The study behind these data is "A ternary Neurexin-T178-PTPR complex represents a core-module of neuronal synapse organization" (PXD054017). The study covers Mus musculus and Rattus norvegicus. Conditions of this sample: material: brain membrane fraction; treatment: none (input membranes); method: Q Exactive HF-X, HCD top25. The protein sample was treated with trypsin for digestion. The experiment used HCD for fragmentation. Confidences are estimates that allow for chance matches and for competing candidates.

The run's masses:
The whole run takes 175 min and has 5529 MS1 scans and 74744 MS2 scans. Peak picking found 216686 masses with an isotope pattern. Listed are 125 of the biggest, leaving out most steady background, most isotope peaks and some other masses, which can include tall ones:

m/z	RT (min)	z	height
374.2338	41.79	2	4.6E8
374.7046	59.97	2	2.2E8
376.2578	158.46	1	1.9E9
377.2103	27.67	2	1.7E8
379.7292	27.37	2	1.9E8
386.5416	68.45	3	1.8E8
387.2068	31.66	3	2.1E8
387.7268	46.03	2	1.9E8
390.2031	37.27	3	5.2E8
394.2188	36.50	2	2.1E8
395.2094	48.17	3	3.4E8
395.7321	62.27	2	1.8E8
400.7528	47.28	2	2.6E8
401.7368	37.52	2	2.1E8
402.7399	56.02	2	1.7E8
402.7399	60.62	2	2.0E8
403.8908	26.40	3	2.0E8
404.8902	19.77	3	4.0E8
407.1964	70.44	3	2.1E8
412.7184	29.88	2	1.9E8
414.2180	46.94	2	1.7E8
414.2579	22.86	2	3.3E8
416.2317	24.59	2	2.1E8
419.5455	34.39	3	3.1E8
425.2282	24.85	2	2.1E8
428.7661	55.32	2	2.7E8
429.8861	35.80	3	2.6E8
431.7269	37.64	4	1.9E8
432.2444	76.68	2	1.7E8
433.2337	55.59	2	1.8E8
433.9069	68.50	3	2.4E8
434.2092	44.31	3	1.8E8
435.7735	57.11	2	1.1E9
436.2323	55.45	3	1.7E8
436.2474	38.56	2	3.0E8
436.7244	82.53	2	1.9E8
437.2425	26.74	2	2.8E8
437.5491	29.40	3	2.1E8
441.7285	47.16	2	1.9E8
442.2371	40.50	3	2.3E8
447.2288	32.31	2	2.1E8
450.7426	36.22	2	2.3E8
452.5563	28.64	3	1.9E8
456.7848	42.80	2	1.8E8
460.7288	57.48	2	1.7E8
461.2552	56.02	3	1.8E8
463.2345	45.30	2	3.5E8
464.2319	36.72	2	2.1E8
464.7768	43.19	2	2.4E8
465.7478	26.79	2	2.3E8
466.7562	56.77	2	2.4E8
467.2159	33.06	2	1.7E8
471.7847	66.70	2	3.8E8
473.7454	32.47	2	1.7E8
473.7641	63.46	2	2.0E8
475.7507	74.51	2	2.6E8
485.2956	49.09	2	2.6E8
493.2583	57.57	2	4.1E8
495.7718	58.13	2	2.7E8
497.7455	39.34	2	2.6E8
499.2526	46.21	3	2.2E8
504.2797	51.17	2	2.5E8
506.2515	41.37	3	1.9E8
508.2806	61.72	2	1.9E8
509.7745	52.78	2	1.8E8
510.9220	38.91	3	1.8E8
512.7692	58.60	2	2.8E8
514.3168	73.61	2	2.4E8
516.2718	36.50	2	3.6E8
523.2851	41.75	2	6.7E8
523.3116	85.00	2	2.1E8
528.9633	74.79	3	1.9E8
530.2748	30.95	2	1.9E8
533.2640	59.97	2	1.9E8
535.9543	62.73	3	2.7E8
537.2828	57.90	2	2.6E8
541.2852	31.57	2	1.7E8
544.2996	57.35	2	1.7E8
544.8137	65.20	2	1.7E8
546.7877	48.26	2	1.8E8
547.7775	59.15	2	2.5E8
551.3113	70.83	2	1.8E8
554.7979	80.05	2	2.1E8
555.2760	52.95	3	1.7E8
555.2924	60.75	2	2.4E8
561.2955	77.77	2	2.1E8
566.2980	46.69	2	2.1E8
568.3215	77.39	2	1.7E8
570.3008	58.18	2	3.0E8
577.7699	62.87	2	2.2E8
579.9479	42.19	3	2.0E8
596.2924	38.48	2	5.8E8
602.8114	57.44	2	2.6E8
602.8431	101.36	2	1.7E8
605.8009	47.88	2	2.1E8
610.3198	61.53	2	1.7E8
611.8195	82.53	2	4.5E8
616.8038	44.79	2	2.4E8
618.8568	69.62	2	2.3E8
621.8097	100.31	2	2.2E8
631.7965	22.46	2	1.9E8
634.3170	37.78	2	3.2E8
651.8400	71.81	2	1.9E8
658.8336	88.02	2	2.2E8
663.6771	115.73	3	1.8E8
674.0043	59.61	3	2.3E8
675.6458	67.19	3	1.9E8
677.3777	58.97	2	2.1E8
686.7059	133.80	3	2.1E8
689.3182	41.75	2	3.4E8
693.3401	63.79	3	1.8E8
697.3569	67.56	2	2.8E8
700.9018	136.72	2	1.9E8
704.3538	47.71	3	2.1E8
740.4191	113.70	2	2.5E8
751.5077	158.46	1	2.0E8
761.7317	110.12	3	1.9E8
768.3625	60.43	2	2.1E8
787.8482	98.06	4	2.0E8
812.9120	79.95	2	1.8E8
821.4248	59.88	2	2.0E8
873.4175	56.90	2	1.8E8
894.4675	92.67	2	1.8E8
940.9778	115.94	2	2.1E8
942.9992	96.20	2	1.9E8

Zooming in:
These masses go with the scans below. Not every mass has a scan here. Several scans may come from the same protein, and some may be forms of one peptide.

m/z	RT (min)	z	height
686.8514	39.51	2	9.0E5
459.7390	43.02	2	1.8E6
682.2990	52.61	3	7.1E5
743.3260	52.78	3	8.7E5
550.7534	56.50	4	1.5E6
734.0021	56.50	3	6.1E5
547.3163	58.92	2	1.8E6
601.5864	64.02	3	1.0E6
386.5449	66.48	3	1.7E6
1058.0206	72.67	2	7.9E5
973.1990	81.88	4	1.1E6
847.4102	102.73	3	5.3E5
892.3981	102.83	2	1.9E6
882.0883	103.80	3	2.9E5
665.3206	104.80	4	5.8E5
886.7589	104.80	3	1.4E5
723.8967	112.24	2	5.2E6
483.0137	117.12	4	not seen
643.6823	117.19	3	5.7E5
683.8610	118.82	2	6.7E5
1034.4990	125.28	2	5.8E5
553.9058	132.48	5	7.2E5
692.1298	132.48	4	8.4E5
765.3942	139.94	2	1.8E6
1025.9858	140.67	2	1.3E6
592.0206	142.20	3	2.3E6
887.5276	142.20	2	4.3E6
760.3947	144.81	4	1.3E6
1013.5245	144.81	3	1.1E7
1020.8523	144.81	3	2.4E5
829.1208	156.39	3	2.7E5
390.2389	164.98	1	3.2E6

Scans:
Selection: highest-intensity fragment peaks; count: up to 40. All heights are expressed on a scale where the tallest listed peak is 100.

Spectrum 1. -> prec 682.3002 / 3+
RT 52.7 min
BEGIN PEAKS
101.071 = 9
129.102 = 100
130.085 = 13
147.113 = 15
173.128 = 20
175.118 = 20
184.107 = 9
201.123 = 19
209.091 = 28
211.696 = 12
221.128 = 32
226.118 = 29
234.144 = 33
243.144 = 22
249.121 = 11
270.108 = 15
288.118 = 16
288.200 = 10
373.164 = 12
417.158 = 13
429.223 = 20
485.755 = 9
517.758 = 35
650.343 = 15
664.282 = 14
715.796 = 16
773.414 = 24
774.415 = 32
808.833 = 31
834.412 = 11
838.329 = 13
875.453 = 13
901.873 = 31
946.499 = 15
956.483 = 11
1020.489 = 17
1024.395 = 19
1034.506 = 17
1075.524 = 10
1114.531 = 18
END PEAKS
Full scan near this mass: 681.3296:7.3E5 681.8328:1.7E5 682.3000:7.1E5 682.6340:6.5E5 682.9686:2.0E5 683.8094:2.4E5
Ion assignments:
y1 +K	147.113
y2 +S	234.144
y8	664.282
y9 +C[Propionamide]	838.329
y11 +GE	1024.395
y14²⁺ +YDK	715.796
y15²⁺ +W	808.833
y16²⁺ +W	901.873
b2 +NK	243.144
b3 +W	429.223
y1-H2O	129.102
y1-NH3	130.085
b2-NH3	226.118
Interpretation: NKWWYDKGEC[Propionamide]GSGGGDSK
Confidence: 0.40
Not ruled out: other 0.60
Protein: Glutamate receptor 2 (Gria2, P23819) (or a close relative), if the peptide is right

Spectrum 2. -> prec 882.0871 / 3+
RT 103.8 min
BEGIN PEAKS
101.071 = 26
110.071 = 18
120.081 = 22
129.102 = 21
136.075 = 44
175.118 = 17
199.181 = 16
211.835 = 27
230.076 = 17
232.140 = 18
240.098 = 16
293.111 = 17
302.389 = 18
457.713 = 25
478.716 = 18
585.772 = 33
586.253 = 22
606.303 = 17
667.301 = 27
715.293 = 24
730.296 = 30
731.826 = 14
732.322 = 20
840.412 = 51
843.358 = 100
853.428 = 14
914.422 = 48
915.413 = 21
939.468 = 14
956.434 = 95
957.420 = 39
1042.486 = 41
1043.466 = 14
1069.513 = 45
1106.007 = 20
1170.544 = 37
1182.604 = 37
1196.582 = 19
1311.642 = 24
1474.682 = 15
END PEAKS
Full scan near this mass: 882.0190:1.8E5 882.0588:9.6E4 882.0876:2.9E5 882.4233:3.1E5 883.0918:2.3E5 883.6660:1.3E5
Ion assignments:
y1 +R	175.118
y2 +G	232.140
y5 +C[Carbamidomethyl]GH	586.253
y6 +E	715.293
y8 +IQ	956.434
y8²⁺	478.716
y9 +I	1069.513
y10 +L	1182.604
y11 +E	1311.642
y12 +Y	1474.682
b6	730.296
b8 +LA	914.422
b8²⁺	457.713
b9 +Q	1042.486
b10 +Q	1170.544
b10²⁺	585.772
b11²⁺ +Y	667.301
b12²⁺ +E	731.826
internal YE	293.111
immonium Q	101.071
immonium H	110.071
immonium Y	136.075
b12²⁺ M+1	732.322
b8 M+1	915.413
Interpretation: RADEEELAQQYELIIQEC[Carbamidomethyl]GHGR
Confidence: 0.99
Not ruled out: -
Protein: Synaptic vesicle glycoprotein 2C (Sv2c, Q69ZS6)

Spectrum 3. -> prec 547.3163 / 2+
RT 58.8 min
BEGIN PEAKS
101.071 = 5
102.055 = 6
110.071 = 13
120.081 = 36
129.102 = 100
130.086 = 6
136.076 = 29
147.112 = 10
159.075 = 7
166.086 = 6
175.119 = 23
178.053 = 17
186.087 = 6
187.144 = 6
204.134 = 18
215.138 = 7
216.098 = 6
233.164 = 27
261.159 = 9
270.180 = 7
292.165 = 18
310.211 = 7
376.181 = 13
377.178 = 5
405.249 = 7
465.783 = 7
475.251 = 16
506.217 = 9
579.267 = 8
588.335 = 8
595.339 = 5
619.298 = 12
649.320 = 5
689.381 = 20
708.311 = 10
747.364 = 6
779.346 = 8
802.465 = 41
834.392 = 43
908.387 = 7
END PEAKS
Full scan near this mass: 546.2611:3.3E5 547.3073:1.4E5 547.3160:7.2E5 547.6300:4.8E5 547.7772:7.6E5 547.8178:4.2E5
Ion assignments:
y1 +K	147.112
y2 +G	204.134
y4 +GD	376.181
y5 +V	475.251
y6 +I	588.335
y7 +T	689.381
y8 +L	802.465
y9²⁺ +K	465.783
b2 +YK	292.165
b3 +L	405.249
y1-H2O	129.102
y1-NH3	130.086
internal IVG	270.180
immonium Y	136.076
y4 M+1	377.178
Interpretation: YKLTIVGDGK
Confidence: 0.99
Not ruled out: -
Protein: Glutamate receptor 2 (Gria2, P23819)

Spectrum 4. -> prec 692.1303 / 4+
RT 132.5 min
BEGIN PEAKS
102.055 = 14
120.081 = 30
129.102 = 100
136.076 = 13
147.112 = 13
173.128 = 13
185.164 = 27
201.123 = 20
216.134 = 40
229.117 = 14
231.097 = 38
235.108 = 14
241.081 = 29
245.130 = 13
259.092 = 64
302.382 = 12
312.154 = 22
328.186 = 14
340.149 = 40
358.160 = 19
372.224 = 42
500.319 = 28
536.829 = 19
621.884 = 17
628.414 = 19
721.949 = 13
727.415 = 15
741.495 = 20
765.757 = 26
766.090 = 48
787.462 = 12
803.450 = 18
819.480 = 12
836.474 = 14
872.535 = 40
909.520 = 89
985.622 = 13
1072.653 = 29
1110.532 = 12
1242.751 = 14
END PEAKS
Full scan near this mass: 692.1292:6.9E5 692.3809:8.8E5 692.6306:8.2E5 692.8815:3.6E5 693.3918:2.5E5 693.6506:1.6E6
Ion assignments:
y1 +K	147.112
y3 +PQ	372.224
y4 +K	500.319
y5 +K	628.414
y6 +I	741.495
y7 +M	872.535
y8 +I	985.622
y9 +S	1072.653
y9²⁺	536.829
y11 +GI	1242.751
y11²⁺	621.884
y14²⁺ +MSL	787.462
y16²⁺ +PF	909.520
y19³⁺ +FSK	727.415
y20³⁺ +D	765.757
y21³⁺ +I	803.450
y22³⁺ +V	836.474
b2 +EE	259.092
b3 +V	358.160
y1-H2O	129.102
b2-H2O	241.081
b3-H2O	340.149
a1	102.055
a2	231.097
internal SL-CO	173.128
internal SL	201.123
internal SK	216.134
internal EV	229.117
internal FS	235.108
internal PF	245.130
internal VID	328.186
immonium F	120.081
y20³⁺ M+1	766.090
Interpretation: EEVIDFSKPFMSLGISIMIKKPQK
Confidence: 0.99
Not ruled out: -
Protein: Glutamate receptor 2 (Gria2, P23819) (or a close relative)

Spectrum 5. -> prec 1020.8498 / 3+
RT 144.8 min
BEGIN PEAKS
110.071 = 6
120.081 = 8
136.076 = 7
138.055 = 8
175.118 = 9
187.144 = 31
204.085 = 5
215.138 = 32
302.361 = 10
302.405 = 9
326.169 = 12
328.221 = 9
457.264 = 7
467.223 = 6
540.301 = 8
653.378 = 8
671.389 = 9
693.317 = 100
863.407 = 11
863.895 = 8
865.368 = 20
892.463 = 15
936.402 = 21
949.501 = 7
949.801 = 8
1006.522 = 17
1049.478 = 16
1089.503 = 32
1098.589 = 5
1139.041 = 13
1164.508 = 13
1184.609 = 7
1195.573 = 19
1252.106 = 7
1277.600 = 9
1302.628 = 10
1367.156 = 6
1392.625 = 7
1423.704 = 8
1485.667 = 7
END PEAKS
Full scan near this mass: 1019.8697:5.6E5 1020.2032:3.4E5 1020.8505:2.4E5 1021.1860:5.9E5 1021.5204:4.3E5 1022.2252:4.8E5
Ion assignments:
y1 +R	175.118
y3 +YE	467.223
y5 +PE	693.317
y7 +GD	865.368
y8 +A	936.402
y9 +I	1049.478
y10 +D	1164.508
y11 +I	1277.600
y15²⁺	863.407
y19²⁺	1089.503
y20²⁺ +V	1139.041
y21²⁺ +L	1195.573
y22²⁺ +L	1252.106
y23²⁺ +T	1302.628
y24²⁺ +E	1367.156
y25²⁺ +L	1423.704
b2 +TL	215.138
b3 +L	328.221
b4 +E	457.264
b6 +TL	671.389
b16²⁺	892.463
b18²⁺ +ID	1006.522
b20²⁺ +IA	1098.589
b22²⁺ +GD	1184.609
b5-H2O	540.301
b6-H2O	653.378
a2	187.144
immonium H	110.071
immonium Y	136.076
y15²⁺ M+1	863.895
Interpretation: TLLETLLVHSLDTPLDIDIAGDPEYER with a sodium ion in place of a proton (+21.982 Da); the site is not settled
Confidence: 0.90
Not ruled out: -
Protein: Protocadherin 1 (Pcdh1, F7BJK1)

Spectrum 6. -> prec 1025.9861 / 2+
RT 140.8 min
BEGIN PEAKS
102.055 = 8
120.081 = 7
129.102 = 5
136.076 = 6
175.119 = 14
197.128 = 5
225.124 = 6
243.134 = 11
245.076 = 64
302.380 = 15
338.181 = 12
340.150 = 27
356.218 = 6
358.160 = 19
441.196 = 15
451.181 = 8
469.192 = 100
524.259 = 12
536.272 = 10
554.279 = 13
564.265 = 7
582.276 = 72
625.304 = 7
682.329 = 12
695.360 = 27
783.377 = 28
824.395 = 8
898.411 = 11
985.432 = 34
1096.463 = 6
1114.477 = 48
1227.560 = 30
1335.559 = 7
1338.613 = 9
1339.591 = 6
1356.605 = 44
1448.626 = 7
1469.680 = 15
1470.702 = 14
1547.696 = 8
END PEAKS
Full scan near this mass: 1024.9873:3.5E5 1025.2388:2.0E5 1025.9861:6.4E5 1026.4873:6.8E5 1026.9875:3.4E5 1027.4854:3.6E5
Ion assignments:
y1 +R	175.119
y2 +Y	338.181
y3 +W	524.259
y4 +T	625.304
y5 +G	682.329
y6 +T	783.377
y7 +D	898.411
y8 +S	985.432
y9 +E	1114.477
y10 +I	1227.560
y11 +E	1356.605
y12 +I	1469.680
b2 +[Gln->pyro-Glu]-QI	225.124
b3 +D	340.150
b4 +E	469.192
b5 +L	582.276
b6 +I	695.360
b7 +E	824.395
y9-H2O	1096.463
y11-NH3	1339.591
b4-H2O	451.181
b5-H2O	564.265
a2	197.128
a4	441.196
a5	554.279
internal EL	243.134
internal DE	245.076
internal ELI	356.218
internal IDE	358.160
immonium E	102.055
immonium Y	136.076
y12 M+1	1470.702
Interpretation: [Gln->pyro-Glu]-QIDELIEIESDTGTWYR
Confidence: 0.99
Not ruled out: -
Protein: Synaptic vesicle glycoprotein 2C (Sv2c, Q69ZS6)

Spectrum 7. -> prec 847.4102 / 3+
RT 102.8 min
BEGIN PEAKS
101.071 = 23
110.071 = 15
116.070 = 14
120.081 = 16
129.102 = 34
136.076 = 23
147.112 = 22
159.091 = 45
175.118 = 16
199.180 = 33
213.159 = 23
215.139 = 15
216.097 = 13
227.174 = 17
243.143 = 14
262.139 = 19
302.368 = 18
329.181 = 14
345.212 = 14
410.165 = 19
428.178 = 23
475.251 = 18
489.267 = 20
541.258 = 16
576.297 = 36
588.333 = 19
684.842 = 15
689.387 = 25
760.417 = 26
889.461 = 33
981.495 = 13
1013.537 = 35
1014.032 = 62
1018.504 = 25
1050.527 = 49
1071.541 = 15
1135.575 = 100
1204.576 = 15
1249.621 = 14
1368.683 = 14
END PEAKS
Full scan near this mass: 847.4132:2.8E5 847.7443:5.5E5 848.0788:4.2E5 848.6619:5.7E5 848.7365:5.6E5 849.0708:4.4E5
Ion assignments:
y1 +K	147.112
y2 +D	262.139
y4 +QV	489.267
y5 +S	576.297
y7 +AI	760.417
y8 +E	889.461
y9 +E	1018.504
y10 +W	1204.576
b2 +LI	227.174
b6	689.387
y1-H2O	129.102
b10-H2O	1071.541
a2	199.180
internal ISQ	329.181
immonium Q	101.071
immonium H	110.071
immonium W	159.091
Interpretation: LIEPHVQASNSC[Carbamidomethyl]WEEAISQVDK
Confidence: 0.90
Not ruled out: -
Protein: Vezatin (Vezt, Q3ZK22)

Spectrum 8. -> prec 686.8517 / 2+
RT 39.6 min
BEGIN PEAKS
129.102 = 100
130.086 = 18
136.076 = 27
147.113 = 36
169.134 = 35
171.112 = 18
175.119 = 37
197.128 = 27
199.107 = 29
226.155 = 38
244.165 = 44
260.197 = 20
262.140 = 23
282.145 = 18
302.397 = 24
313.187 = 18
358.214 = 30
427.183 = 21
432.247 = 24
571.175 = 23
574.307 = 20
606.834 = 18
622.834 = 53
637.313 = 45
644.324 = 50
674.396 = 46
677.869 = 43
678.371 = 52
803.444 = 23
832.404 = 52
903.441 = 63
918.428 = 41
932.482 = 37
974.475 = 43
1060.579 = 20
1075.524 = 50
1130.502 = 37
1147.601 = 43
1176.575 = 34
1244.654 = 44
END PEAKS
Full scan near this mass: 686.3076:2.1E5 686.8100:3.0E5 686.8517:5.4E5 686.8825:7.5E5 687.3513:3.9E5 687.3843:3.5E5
Ion assignments:
y1 +K	147.113
y2 +D	262.140
y4 +AV	432.247
y6 +PD	644.324
y8 +ST	832.404
y9 +A	903.441
y10 +A	974.475
y11 +T	1075.524
y12 +T	1176.575
y13²⁺ +P	637.313
b2 +VP	197.128
y1-H2O	129.102
y1-NH3	130.086
a2	169.134
Interpretation: VPTTAASTPDAVDK
Confidence: 0.99
Not ruled out: -
Protein: a variant or close relative of Amyloid-beta precursor protein (App, P12023)

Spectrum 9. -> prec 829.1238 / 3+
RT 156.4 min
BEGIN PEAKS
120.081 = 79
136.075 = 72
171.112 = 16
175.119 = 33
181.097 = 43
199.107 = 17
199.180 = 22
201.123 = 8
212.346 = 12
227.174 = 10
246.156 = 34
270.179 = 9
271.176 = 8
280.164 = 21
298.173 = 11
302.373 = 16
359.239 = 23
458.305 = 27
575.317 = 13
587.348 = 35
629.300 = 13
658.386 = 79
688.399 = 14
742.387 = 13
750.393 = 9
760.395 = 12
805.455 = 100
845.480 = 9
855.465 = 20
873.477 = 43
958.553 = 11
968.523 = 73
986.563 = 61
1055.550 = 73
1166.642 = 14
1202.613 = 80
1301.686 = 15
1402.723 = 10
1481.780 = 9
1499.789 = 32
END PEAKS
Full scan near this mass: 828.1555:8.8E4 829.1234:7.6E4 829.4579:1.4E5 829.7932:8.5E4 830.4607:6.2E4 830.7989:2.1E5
Ion assignments:
y1 +R	175.119
y2 +A	246.156
y3 +L	359.239
y4 +V	458.305
y5 +E	587.348
y6 +A	658.386
y7 +F	805.455
y8 +Y	968.523
y9 +S	1055.550
y10 +F	1202.613
y11 +V	1301.686
y12 +T	1402.723
y13 +P	1499.789
y13²⁺	750.393
b2 +LL	227.174
b6	575.317
b7 +I	688.399
b10 +GGA	873.477
b11 +I	986.563
y13-H2O	1481.780
b10-H2O	855.465
b13-H2O	1166.642
a2	199.180
a10	845.480
internal GI	171.112
internal PT-H2O	181.097
internal PT	199.107
internal LS	201.123
internal PTV-H2O	280.164
internal PTV	298.173
immonium F	120.081
immonium Y	136.075
Interpretation: LLSGFGIGGAIPTVFSYFAEVLAR
Confidence: 0.99
Not ruled out: -
Protein: Synaptic vesicle glycoprotein 2C (Sv2c, Q69ZS6)

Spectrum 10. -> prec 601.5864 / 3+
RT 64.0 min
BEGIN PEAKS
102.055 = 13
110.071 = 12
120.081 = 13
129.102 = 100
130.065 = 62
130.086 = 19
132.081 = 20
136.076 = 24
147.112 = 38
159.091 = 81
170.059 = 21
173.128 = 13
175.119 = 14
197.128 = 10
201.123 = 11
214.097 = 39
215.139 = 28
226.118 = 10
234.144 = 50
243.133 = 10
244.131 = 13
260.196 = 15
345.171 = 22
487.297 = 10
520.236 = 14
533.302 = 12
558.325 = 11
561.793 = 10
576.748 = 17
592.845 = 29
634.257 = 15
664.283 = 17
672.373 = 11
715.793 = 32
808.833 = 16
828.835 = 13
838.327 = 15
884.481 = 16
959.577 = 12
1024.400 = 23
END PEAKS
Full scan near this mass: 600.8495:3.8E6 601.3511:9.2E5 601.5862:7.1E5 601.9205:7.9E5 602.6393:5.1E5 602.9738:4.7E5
Ion assignments:
y1 +K	147.112
y2 +S	234.144
y6	520.236
y8 +GS	664.283
y9 +C[Propionamide]	838.327
y11 +GE	1024.400
y12²⁺ +K	576.748
y13²⁺ +D	634.257
y14²⁺ +Y	715.793
y15²⁺ +W	808.833
y1-H2O	129.102
y1-NH3	130.086
a2	345.171
internal DK	244.131
immonium E	102.055
immonium Y	136.076
immonium W	159.091
Interpretation: WWYDKGEC[Propionamide]GSGGGDSK
Confidence: 0.90
Not ruled out: -
Protein: Glutamate receptor 2 (Gria2, P23819) (or a close relative)

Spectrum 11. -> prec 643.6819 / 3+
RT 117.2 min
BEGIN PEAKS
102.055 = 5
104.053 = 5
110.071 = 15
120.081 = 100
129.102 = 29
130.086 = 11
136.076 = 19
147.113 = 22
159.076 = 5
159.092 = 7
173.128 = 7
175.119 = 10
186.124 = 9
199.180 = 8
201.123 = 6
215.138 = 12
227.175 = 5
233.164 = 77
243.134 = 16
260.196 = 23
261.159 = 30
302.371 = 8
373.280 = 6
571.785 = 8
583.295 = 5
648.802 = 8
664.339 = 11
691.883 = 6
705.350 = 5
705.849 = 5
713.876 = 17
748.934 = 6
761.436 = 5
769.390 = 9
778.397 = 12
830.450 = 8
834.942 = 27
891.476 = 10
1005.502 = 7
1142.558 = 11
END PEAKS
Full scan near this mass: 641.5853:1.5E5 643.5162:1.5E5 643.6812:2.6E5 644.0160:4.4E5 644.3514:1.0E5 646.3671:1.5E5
Ion assignments:
y1 +K	147.113
y2 +L	260.196
y3 +I	373.280
y6 +AWM	761.436
y8 +DE	1005.502
y9 +H	1142.558
y9²⁺	571.785
y11²⁺ +GK	664.339
y12²⁺ +V	713.876
y13²⁺ +E	778.397
y14²⁺ +L	834.942
y15²⁺ +L	891.476
b2 +FL	261.159
y1-H2O	129.102
y1-NH3	130.086
y13-H2O²⁺	769.390
a2	233.164
internal GK	186.124
internal LL-CO	199.180
internal LE-CO	215.138
internal LL	227.175
internal LE	243.134
immonium E	102.055
immonium M	104.053
immonium H	110.071
immonium F	120.081
immonium W	159.092
Interpretation: FLLEVGKHDEAWMILK
Confidence: 0.99
Not ruled out: -
Protein: Synaptic vesicle glycoprotein 2C (Sv2c, Q69ZS6)

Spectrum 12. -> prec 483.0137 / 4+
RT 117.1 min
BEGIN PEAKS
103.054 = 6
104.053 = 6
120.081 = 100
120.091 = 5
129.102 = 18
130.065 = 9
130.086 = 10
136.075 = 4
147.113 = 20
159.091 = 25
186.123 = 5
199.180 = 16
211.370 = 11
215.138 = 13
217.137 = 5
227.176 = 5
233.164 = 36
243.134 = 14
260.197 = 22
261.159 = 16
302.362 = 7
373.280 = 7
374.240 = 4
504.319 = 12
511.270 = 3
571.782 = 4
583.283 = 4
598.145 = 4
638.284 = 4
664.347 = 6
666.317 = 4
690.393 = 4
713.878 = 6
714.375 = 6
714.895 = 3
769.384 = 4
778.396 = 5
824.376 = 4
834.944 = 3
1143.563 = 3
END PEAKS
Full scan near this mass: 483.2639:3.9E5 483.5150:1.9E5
Same neutral mass as scan 11, at another charge and at about the same time. Recurring here: that scan's y1, y2, y3, y9²⁺, y11²⁺, y12²⁺, y13²⁺ and y14²⁺.
Ion assignments:
y1 +K	147.113
y2 +L	260.197
y3 +I	373.280
y4 +M	504.319
y5 +W	690.393
y9²⁺	571.782
y11²⁺ +GK	664.347
y12²⁺ +V	713.878
y13²⁺ +E	778.396
y14²⁺ +L	834.944
b2 +FL	261.159
b3 +L	374.240
y1-H2O	129.102
y1-NH3	130.086
y13-H2O²⁺	769.384
b9-H2O²⁺	511.270
a2	233.164
internal GK	186.123
internal LL-CO	199.180
internal LE-CO	215.138
internal LL	227.176
internal LE	243.134
immonium M	104.053
immonium F	120.081
immonium W	159.091
y12²⁺ M+1	714.375
Interpretation: FLLEVGKHDEAWMILK
Confidence: 0.99
Not ruled out: -
Protein: Synaptic vesicle glycoprotein 2C (Sv2c, Q69ZS6)

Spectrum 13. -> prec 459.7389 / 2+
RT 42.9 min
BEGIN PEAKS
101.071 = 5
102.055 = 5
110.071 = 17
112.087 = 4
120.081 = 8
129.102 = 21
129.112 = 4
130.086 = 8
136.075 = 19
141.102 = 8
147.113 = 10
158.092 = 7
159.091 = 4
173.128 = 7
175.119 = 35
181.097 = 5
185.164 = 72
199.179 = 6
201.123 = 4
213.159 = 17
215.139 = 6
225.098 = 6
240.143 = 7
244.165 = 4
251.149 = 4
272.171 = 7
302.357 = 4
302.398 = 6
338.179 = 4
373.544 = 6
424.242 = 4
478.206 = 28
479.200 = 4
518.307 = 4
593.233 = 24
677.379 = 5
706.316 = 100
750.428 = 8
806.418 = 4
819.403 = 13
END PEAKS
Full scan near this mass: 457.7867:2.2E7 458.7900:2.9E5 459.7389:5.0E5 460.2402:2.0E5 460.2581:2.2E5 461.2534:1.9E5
Ion assignments:
y1 +R	175.119
y3 +C[Propionamide]E	478.206
y4 +D	593.233
y5 +L	706.316
y6 +I	819.403
b2 +VI	213.159
y1-NH3	158.092
a2	185.164
immonium E	102.055
immonium R-NH3	112.087
immonium R	129.112
Interpretation: VILDC[Propionamide]ER
Confidence: 0.75
Not ruled out: other 0.25
Protein: Glutamate receptor 2 (Gria2, P23819), if the peptide is right

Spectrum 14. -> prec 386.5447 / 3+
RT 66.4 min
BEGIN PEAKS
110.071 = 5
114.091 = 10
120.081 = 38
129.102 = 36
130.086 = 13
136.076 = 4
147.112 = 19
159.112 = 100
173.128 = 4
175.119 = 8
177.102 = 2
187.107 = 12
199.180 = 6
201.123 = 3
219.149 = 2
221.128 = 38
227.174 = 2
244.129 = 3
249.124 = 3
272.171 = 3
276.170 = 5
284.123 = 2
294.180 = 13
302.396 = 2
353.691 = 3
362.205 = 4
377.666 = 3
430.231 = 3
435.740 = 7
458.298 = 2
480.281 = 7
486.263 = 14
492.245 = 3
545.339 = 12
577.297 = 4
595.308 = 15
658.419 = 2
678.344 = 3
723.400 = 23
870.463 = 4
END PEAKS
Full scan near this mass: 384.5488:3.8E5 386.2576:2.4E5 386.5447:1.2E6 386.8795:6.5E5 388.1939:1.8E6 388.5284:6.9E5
Ion assignments:
y1 +K	147.112
y2 +F	294.180
y4 +SV	480.281
y5 +D	595.308
y6 +K	723.400
y6²⁺	362.205
y7 +F	870.463
y7²⁺	435.740
y8²⁺ +T	486.263
b2 +SV	187.107
b6	678.344
y1-H2O	129.102
y1-NH3	130.086
y2-H2O	276.170
y5-H2O	577.297
y6-NH3²⁺	353.691
a2	159.112
internal VT-CO	173.128
internal VT	201.123
internal TF-CO	221.128
internal KD	244.129
internal TF	249.124
internal KDSV	430.231
internal TFKD	492.245
immonium F	120.081
Interpretation: SVTFKDSVFK
Confidence: 0.99
Not ruled out: -
Protein: Synaptic vesicle glycoprotein 2C (Sv2c, Q69ZS6)

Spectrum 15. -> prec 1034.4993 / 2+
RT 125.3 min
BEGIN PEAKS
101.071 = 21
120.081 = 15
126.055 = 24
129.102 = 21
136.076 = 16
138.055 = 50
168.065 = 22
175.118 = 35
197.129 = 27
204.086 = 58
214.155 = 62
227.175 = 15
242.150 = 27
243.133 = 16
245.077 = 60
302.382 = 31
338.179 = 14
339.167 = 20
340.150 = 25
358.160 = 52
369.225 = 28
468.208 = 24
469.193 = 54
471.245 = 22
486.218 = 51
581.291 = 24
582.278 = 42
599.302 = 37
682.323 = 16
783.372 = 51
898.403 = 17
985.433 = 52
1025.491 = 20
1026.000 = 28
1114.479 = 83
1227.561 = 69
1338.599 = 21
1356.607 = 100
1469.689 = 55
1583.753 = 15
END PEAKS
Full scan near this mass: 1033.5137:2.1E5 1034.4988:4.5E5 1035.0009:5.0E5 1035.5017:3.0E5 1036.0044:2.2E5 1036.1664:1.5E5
Against scan 6, this peptide measures about 17.03 Da heavier. The peaks in common include scan 6's y5, y6, y7, y8, y9, y10, y11 and y12. Shifted by that mass: scan 6's b2 to 242.150, b4 to 486.218, b5 to 599.302.
Ion assignments:
y1 +R	175.118
y2 +Y	338.179
y5 +GTW	682.323
y6 +T	783.372
y7 +D	898.403
y8 +S	985.433
y9 +E	1114.479
y10 +I	1227.561
y11 +E	1356.607
y12 +I	1469.689
b2 +QI	242.150
b4 +DE	486.218
b5 +L	599.302
y11-H2O	1338.599
b3-H2O	339.167
b3-NH3	340.150
b4-H2O	468.208
b4-NH3	469.193
b5-H2O	581.291
b5-NH3	582.278
a1	101.071
a2	214.155
p-H2O²⁺	1025.491
internal LI	227.175
internal EL	243.133
internal DE	245.077
internal IDE	358.160
internal IDEL	471.245
immonium Y	136.076
p-H2O²⁺ M+1	1026.000
Interpretation: QIDELIEIESDTGTWYR
Confidence: 0.99
Not ruled out: -
Protein: Synaptic vesicle glycoprotein 2C (Sv2c, Q69ZS6)

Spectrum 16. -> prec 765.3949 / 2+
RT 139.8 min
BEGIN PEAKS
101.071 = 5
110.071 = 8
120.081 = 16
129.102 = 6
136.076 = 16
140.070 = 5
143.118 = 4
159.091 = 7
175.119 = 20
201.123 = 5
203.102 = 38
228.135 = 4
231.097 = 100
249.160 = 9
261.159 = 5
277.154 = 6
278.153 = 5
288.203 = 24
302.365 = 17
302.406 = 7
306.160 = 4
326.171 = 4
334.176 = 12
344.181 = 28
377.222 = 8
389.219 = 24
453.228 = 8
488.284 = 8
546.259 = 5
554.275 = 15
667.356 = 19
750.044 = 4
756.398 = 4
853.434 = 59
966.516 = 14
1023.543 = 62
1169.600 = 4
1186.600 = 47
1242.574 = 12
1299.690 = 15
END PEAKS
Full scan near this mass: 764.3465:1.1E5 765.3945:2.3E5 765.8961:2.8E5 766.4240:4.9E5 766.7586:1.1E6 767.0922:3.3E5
Ion assignments:
y1 +R	175.119
y2 +M	306.160
y3 +F	453.228
y4 +T	554.275
y5 +L	667.356
y6 +W	853.434
y7 +I	966.516
y8 +G	1023.543
y9 +Y	1186.600
y10 +L	1299.690
b2 +TE	231.097
b3 +L	344.181
b3-H2O	326.171
b5-H2O	546.259
a2	203.102
p-H2O²⁺	756.398
internal LY-CO	249.160
internal LY	277.154
internal LYG	334.176
immonium F	120.081
immonium Y	136.076
immonium W	159.091
Interpretation: TELYGIWLTFMR
Confidence: 0.99
Not ruled out: -
Protein: Synaptic vesicle glycoprotein 2C (Sv2c, Q69ZS6)

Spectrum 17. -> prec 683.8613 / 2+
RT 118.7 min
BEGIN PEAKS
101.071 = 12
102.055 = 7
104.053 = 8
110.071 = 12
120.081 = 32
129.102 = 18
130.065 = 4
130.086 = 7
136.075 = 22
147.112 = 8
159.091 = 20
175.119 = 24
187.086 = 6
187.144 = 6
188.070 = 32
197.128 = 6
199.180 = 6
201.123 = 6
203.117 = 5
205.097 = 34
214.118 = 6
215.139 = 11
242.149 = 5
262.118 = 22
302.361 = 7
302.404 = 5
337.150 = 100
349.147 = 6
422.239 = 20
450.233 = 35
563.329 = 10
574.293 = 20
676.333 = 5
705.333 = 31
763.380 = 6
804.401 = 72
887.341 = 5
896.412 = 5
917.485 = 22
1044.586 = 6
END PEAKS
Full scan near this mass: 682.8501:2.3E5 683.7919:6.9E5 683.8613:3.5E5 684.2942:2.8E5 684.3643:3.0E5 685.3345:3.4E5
Ion assignments:
y1 +R	175.119
y5	574.293
y6 +M	705.333
y7 +V	804.401
y8 +I	917.485
b3 +[Gln->pyro-Glu]-QPQ	337.150
b4 +L	450.233
a4	422.239
internal QL	242.149
immonium Q	101.071
immonium M	104.053
Interpretation: [Gln->pyro-Glu]-QPQLIVMGNLDR
Confidence: 0.99
Not ruled out: -
Protein: Protocadherin 1 (Pcdh1, F7BJK1)

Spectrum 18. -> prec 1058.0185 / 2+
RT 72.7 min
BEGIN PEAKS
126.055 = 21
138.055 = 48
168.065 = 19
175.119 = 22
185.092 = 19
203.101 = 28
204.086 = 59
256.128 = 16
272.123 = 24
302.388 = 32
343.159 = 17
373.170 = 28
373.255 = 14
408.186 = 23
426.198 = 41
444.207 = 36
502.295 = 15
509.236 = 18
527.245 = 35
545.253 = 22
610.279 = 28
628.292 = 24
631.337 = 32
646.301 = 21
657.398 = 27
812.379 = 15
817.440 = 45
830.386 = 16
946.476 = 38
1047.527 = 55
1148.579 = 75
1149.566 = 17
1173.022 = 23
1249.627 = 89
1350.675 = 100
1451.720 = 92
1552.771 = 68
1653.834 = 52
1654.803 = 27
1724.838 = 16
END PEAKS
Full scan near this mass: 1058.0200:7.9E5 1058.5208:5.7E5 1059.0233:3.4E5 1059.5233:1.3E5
Ion assignments:
y1 +R	175.119
y3 +VV	373.255
y4 +E	502.295
y5 +E	631.337
y7 +SV	817.440
y8 +E	946.476
y9 +T	1047.527
y10 +T	1148.579
y11 +T	1249.627
y12 +T	1350.675
y13 +T	1451.720
y14 +T	1552.771
y15 +T	1653.834
y16 +A	1724.838
b2 +TT	203.101
b2-H2O	185.092
b3-H2O	272.123
b4-H2O	373.170
b5-H2O	444.207
b6-H2O	545.253
b7-H2O	646.301
y10 M+1	1149.566
Interpretation: TTSTATTTTTTTESVEEVVR
Confidence: 0.99
Not ruled out: -
Protein: Amyloid-beta precursor protein (App, P12023)

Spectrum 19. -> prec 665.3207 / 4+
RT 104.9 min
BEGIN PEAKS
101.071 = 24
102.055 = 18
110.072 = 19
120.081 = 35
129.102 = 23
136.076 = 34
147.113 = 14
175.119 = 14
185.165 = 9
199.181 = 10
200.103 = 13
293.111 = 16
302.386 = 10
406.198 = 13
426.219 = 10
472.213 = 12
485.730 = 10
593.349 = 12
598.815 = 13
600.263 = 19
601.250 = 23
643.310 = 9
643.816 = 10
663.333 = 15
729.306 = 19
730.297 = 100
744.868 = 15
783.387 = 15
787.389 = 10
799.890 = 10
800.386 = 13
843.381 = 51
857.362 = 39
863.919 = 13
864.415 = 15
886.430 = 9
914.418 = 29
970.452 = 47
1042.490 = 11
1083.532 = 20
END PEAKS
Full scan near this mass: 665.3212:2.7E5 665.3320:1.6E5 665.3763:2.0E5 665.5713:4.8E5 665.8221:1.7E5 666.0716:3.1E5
Compared with scan 2, this peptide measures about 14.01 Da heavier. Shared peaks include scan 2's b6, b8, b9 and y1. Moved by the same mass, divided by the ion's charge: that scan's y5 to 600.263, y6 to 729.306, y8 to 970.452, y8²⁺ to 485.730, y9 to 1083.532.
Ion assignments:
y1 +R	175.119
y4 +GHG	426.219
y5 +C[Propionamide]	600.263
y6 +E	729.306
y7 +Q	857.362
y8 +I	970.452
y8²⁺	485.730
y9 +I	1083.532
y10²⁺ +L	598.815
y11²⁺ +E	663.333
y12²⁺ +Y	744.868
b4	472.213
b5 +E	601.250
b6 +E	730.297
b7 +L	843.381
b8 +A	914.418
b9 +Q	1042.490
y13-H2O²⁺	799.890
y13-NH3²⁺	800.386
y14-H2O²⁺	863.919
y14-NH3²⁺	864.415
a8	886.430
internal AQ	200.103
internal YE	293.111
internal YEL	406.198
immonium Q	101.071
immonium E	102.055
immonium H	110.072
immonium Y	136.076
Interpretation: RADEEELAQQYELIIQEC[Propionamide]GHGR
Confidence: 0.90
Not ruled out: -
Protein: Synaptic vesicle glycoprotein 2C (Sv2c, Q69ZS6)

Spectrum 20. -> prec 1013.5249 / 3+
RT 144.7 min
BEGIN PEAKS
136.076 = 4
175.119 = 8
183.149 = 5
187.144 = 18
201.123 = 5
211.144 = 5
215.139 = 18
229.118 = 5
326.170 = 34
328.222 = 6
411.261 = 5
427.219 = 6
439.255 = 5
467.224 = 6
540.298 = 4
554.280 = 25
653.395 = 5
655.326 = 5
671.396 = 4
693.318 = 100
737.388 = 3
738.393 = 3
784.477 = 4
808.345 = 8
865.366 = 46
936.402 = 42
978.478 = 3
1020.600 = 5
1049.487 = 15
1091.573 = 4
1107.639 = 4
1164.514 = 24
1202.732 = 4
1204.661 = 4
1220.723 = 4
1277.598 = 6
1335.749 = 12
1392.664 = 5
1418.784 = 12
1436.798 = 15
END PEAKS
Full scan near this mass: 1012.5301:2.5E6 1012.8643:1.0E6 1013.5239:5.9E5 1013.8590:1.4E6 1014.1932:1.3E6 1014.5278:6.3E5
Relative to scan 5, the neutral mass is about 21.97 Da lighter. The peaks in common include scan 5's y1, y3, y5, y7, y8, y9, y10 and y11.
Ion assignments:
y1 +R	175.119
y3 +YE	467.224
y5 +PE	693.318
y6 +D	808.345
y7 +G	865.366
y8 +A	936.402
y9 +I	1049.487
y10 +D	1164.514
y11 +I	1277.598
b2 +TL	215.139
b3 +L	328.222
b6 +ETL	671.396
b7 +L	784.477
b9 +VH	1020.600
b10 +S	1107.639
b11 +L	1220.723
b12 +D	1335.749
b13 +T	1436.798
b4-H2O	439.255
b5-H2O	540.298
b13-H2O	1418.784
a2	187.144
internal PL-CO	183.149
internal SL	201.123
internal PL	211.144
internal LD	229.118
internal PLD	326.170
internal LDTP	427.219
internal PLDID	554.280
immonium Y	136.076
Interpretation: TLLETLLVHSLDTPLDIDIAGDPEYER
Confidence: 0.99
Not ruled out: -
Protein: Protocadherin 1 (Pcdh1, F7BJK1)

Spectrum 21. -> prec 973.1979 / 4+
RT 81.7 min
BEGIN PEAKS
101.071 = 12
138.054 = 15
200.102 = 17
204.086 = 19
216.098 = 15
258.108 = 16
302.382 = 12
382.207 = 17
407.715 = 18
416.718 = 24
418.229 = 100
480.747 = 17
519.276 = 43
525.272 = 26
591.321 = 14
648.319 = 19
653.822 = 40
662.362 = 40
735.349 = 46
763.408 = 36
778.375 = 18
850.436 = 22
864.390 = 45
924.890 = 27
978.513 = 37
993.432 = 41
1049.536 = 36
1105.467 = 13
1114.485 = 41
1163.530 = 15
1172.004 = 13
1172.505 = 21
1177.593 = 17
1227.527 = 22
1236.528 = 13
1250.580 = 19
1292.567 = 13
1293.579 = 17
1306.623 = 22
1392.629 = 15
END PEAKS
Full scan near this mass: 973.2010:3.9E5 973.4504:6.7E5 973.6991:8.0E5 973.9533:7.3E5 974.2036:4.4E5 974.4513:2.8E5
Ion assignments:
y4	418.229
y5 +T	519.276
y6 +E	648.319
y7 +S	735.349
y8 +E	864.390
y9 +E	993.432
y11 +GL	1163.530
y12 +S	1250.580
y20²⁺	1114.485
y21²⁺ +D	1172.004
y23²⁺ +LQ	1292.567
b5	591.321
b6 +A	662.362
b7 +T	763.408
b7²⁺	382.207
b8 +S	850.436
b9 +Q	978.513
b10 +A	1049.536
b10²⁺	525.272
b11 +Q	1177.593
b12 +E	1306.623
b12²⁺	653.822
b25²⁺	1392.629
y20-H2O²⁺	1105.467
y22-NH3²⁺	1227.527
b8-H2O²⁺	416.718
b9-H2O²⁺	480.747
internal QA	200.102
internal SQ	216.098
internal QE	258.108
immonium Q	101.071
y21²⁺ M+1	1172.505
Interpretation: RVTFSATSQAQELQDPSQHSYYDSGLEESETPSSK
Confidence: 0.99
Not ruled out: -
Protein: Protocadherin 1 (Pcdh1, F7BJK1)

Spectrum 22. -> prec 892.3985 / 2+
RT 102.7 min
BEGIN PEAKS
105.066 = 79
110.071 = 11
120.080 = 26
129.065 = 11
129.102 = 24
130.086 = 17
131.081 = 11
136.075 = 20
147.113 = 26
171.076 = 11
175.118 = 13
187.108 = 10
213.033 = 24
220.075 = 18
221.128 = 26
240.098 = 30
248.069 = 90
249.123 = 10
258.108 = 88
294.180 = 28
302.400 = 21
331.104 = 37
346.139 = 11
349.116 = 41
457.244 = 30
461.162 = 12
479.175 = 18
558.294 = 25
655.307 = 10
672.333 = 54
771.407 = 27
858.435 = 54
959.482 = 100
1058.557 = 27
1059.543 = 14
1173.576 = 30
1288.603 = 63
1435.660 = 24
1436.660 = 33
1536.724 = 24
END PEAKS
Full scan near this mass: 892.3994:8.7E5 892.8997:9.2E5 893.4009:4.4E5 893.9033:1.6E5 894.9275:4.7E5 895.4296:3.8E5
Ion assignments:
y1 +K	147.113
y2 +F	294.180
y3 +Y	457.244
y4 +T	558.294
y5 +N	672.333
y6 +V	771.407
y7 +S	858.435
y8 +T	959.482
y9 +V	1058.557
y10 +D	1173.576
y11 +D	1288.603
y12 +F	1435.660
y13 +T	1536.724
b2 +SC[Carbamidomethyl]	248.069
b3 +T	349.116
y1-H2O	129.102
y1-NH3	130.086
y5-NH3	655.307
b3-H2O	331.104
a2	220.075
internal SV	187.108
internal TF-CO	221.128
internal TF	249.123
internal TFDD	479.175
immonium F	120.080
immonium Y	136.075
y9 M+1	1059.543
y12 M+1	1436.660
Interpretation: SC[Carbamidomethyl]TFDDVTSVNTYFK
Confidence: 0.99
Not ruled out: -
Protein: Synaptic vesicle glycoprotein 2C (Sv2c, Q69ZS6)

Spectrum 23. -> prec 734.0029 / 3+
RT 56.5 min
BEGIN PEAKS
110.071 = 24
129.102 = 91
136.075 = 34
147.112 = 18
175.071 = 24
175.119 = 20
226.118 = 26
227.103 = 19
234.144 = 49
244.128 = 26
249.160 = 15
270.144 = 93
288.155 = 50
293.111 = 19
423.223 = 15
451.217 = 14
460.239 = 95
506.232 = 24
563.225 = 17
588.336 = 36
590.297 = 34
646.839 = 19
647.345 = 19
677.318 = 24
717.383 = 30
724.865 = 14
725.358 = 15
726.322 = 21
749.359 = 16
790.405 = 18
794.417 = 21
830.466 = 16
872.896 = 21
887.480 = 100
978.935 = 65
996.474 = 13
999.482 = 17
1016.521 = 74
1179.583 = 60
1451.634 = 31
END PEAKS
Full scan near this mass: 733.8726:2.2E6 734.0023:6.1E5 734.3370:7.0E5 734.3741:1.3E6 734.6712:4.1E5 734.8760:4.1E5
Ion assignments:
y1 +R	175.119
y7	794.417
y9 +SD	996.474
y13	1451.634
y13²⁺	726.322
y16²⁺ +GVH	872.896
y18²⁺ +PN[Deamidated]	978.935
b2 +KD	244.128
b7	749.359
b2-H2O	226.118
b2-NH3	227.103
internal PN[Deamidated]GVH	506.232
immonium H	110.071
Interpretation: KDPN[Deamidated]GVHPDDQSDSNASFLR
Confidence: 0.85
Not ruled out: other 0.15
Protein: Isoform 6 of Ankyrin-2 (Ank2, Q8C8R3-6)

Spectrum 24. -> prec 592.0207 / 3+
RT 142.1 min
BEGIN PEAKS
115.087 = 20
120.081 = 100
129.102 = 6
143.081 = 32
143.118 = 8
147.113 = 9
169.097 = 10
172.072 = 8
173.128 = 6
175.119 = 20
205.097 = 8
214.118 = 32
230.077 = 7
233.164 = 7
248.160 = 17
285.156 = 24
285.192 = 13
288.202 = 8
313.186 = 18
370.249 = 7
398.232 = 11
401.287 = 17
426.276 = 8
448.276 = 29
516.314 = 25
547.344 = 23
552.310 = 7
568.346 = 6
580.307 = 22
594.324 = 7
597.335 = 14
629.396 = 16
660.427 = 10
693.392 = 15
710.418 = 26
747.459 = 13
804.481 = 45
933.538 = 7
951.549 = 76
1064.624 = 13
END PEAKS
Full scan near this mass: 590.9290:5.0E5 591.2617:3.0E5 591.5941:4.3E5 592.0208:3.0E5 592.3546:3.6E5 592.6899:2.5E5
Ion assignments:
y1 +K	147.113
y2 +T	248.160
y4 +SI	448.276
y5 +V	547.344
y6 +L	660.427
y7 +S	747.459
y8 +G	804.481
y9 +F	951.549
y10 +I	1064.624
y17³⁺	568.346
b2 +AA	143.081
b3 +A	214.118
b4 +V	313.186
b7 +LGN	597.335
b8 +L	710.418
y1-H2O	129.102
y9-H2O	933.538
b7-NH3	580.307
b8-NH3	693.392
a2	115.087
a4	285.192
internal GN	172.072
internal FG	205.097
internal LGN	285.156
immonium F	120.081
Interpretation: AAAVLGNLIFGSLVSITK
Confidence: 0.99
Not ruled out: -
Protein: Synaptic vesicle glycoprotein 2C (Sv2c, Q69ZS6)

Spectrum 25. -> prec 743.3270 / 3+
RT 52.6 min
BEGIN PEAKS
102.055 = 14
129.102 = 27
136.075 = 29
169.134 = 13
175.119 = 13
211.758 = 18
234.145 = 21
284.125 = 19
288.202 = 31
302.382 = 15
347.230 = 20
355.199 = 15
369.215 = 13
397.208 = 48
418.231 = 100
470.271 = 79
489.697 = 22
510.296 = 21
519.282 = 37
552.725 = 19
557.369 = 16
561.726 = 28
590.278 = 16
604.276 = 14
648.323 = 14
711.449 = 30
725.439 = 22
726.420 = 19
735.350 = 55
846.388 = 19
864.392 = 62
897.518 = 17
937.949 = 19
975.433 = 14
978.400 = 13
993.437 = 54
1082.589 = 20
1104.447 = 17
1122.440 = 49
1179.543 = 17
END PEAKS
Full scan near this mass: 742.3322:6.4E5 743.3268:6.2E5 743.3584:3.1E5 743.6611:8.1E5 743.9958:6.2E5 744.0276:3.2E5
Compared with scan 21, the neutral mass is about 1661.80 Da lighter. The peaks in common include that scan's y4, y5, y6, y7, y8 and y9. Shifted by that mass, divided by the ion's charge: that scan's b25²⁺ to 561.726 (b10²⁺ here).
Ion assignments:
y2 +SK	234.145
y4 +PS	418.231
y5 +T	519.282
y6 +E	648.323
y7 +S	735.350
y8 +E	864.392
y9 +E	993.437
y15²⁺	846.388
b8	978.400
b8²⁺	489.697
b10 +SG	1122.440
b10²⁺	561.726
y1-H2O	129.102
y9-H2O	975.433
b10-H2O	1104.447
b10-H2O²⁺	552.725
immonium E	102.055
immonium Y	136.075
Interpretation: PSQHSYYDSGLEESETPSSK
Confidence: 0.99
Not ruled out: -
Protein: Protocadherin 1 (Pcdh1, F7BJK1)

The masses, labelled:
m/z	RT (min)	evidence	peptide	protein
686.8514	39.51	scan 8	VPTTAASTPDAVDK	a variant or close relative of App
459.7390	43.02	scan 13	VILDC[Propionamide]ER (uncertain)	Gria2, if the peptide is right
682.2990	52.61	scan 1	NKWWYDKGEC[Propionamide]GSGGGDSK (only a guess)	Gria2 (or a close relative), if the peptide is right
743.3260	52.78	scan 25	PSQHSYYDSGLEESETPSSK	Pcdh1
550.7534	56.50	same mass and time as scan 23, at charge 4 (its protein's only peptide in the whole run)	KDPN[Deamidated]GVHPDDQSDSNASFLR	Ank2 (rests on one peptide)
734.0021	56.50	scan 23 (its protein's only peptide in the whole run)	KDPN[Deamidated]GVHPDDQSDSNASFLR	Ank2 (rests on one peptide)
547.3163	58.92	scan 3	YKLTIVGDGK	Gria2
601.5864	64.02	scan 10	WWYDKGEC[Propionamide]GSGGGDSK	Gria2 (or a close relative)
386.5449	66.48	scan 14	SVTFKDSVFK	Sv2c
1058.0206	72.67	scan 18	TTSTATTTTTTTESVEEVVR	App
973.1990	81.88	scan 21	RVTFSATSQAQELQDPSQHSYYDSGLEESETPSSK	Pcdh1
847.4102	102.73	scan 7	LIEPHVQASNSC[Carbamidomethyl]WEEAISQVDK	Vezt
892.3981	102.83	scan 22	SC[Carbamidomethyl]TFDDVTSVNTYFK	Sv2c
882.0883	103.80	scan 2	RADEEELAQQYELIIQEC[Carbamidomethyl]GHGR	Sv2c
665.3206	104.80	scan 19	RADEEELAQQYELIIQEC[Propionamide]GHGR	Sv2c
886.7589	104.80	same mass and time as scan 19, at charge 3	RADEEELAQQYELIIQEC[Propionamide]GHGR	Sv2c
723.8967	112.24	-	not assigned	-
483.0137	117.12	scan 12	FLLEVGKHDEAWMILK	Sv2c
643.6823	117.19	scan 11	FLLEVGKHDEAWMILK	Sv2c
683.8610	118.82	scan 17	[Gln->pyro-Glu]-QPQLIVMGNLDR	Pcdh1
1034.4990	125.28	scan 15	QIDELIEIESDTGTWYR	Sv2c
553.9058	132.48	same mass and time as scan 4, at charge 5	EEVIDFSKPFMSLGISIMIKKPQK	Gria2 (or a close relative)
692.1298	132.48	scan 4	EEVIDFSKPFMSLGISIMIKKPQK	Gria2 (or a close relative)
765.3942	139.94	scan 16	TELYGIWLTFMR	Sv2c
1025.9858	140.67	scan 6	[Gln->pyro-Glu]-QIDELIEIESDTGTWYR	Sv2c
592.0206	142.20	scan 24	AAAVLGNLIFGSLVSITK	Sv2c
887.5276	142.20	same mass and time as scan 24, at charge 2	AAAVLGNLIFGSLVSITK	Sv2c
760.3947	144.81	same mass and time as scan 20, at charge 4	TLLETLLVHSLDTPLDIDIAGDPEYER	Pcdh1
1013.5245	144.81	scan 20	TLLETLLVHSLDTPLDIDIAGDPEYER	Pcdh1
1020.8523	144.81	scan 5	TLLETLLVHSLDTPLDIDIAGDPEYER with a sodium ion in place of a proton (+21.982 Da) (unlocalised)	Pcdh1
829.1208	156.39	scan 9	LLSGFGIGGAIPTVFSYFAEVLAR	Sv2c
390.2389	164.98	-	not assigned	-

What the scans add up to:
- Scans 2, 6, 9, 11, 12, 14, 15, 16, 19, 22 and 24: 8 peptides of Synaptic vesicle glycoprotein 2C (Sv2c, Q69ZS6). These scans cover residues 128-149, 249-272, 346-361, 388-404, 412-423, 509-533 and 680-697 of its 727 residues.
- Scans 3, 4 and 10: 3 peptides of Glutamate receptor 2 (Gria2, P23819). These scans cover residues 461-470, 507-530 and 787-802 of its 883 residues. 2 of the peptides could also come from a close relative. Scans 1 and 13 may belong here too.
- Scans 5, 17, 20, 21 and 25: 4 peptides of Protocadherin 1 (Pcdh1, F7BJK1). These scans cover residues 68-79, 659-685 and 877-911 of its 1077 residues.
- Scans 8 and 18: 2 peptides of Amyloid-beta precursor protein (App, P12023) or of its close relatives.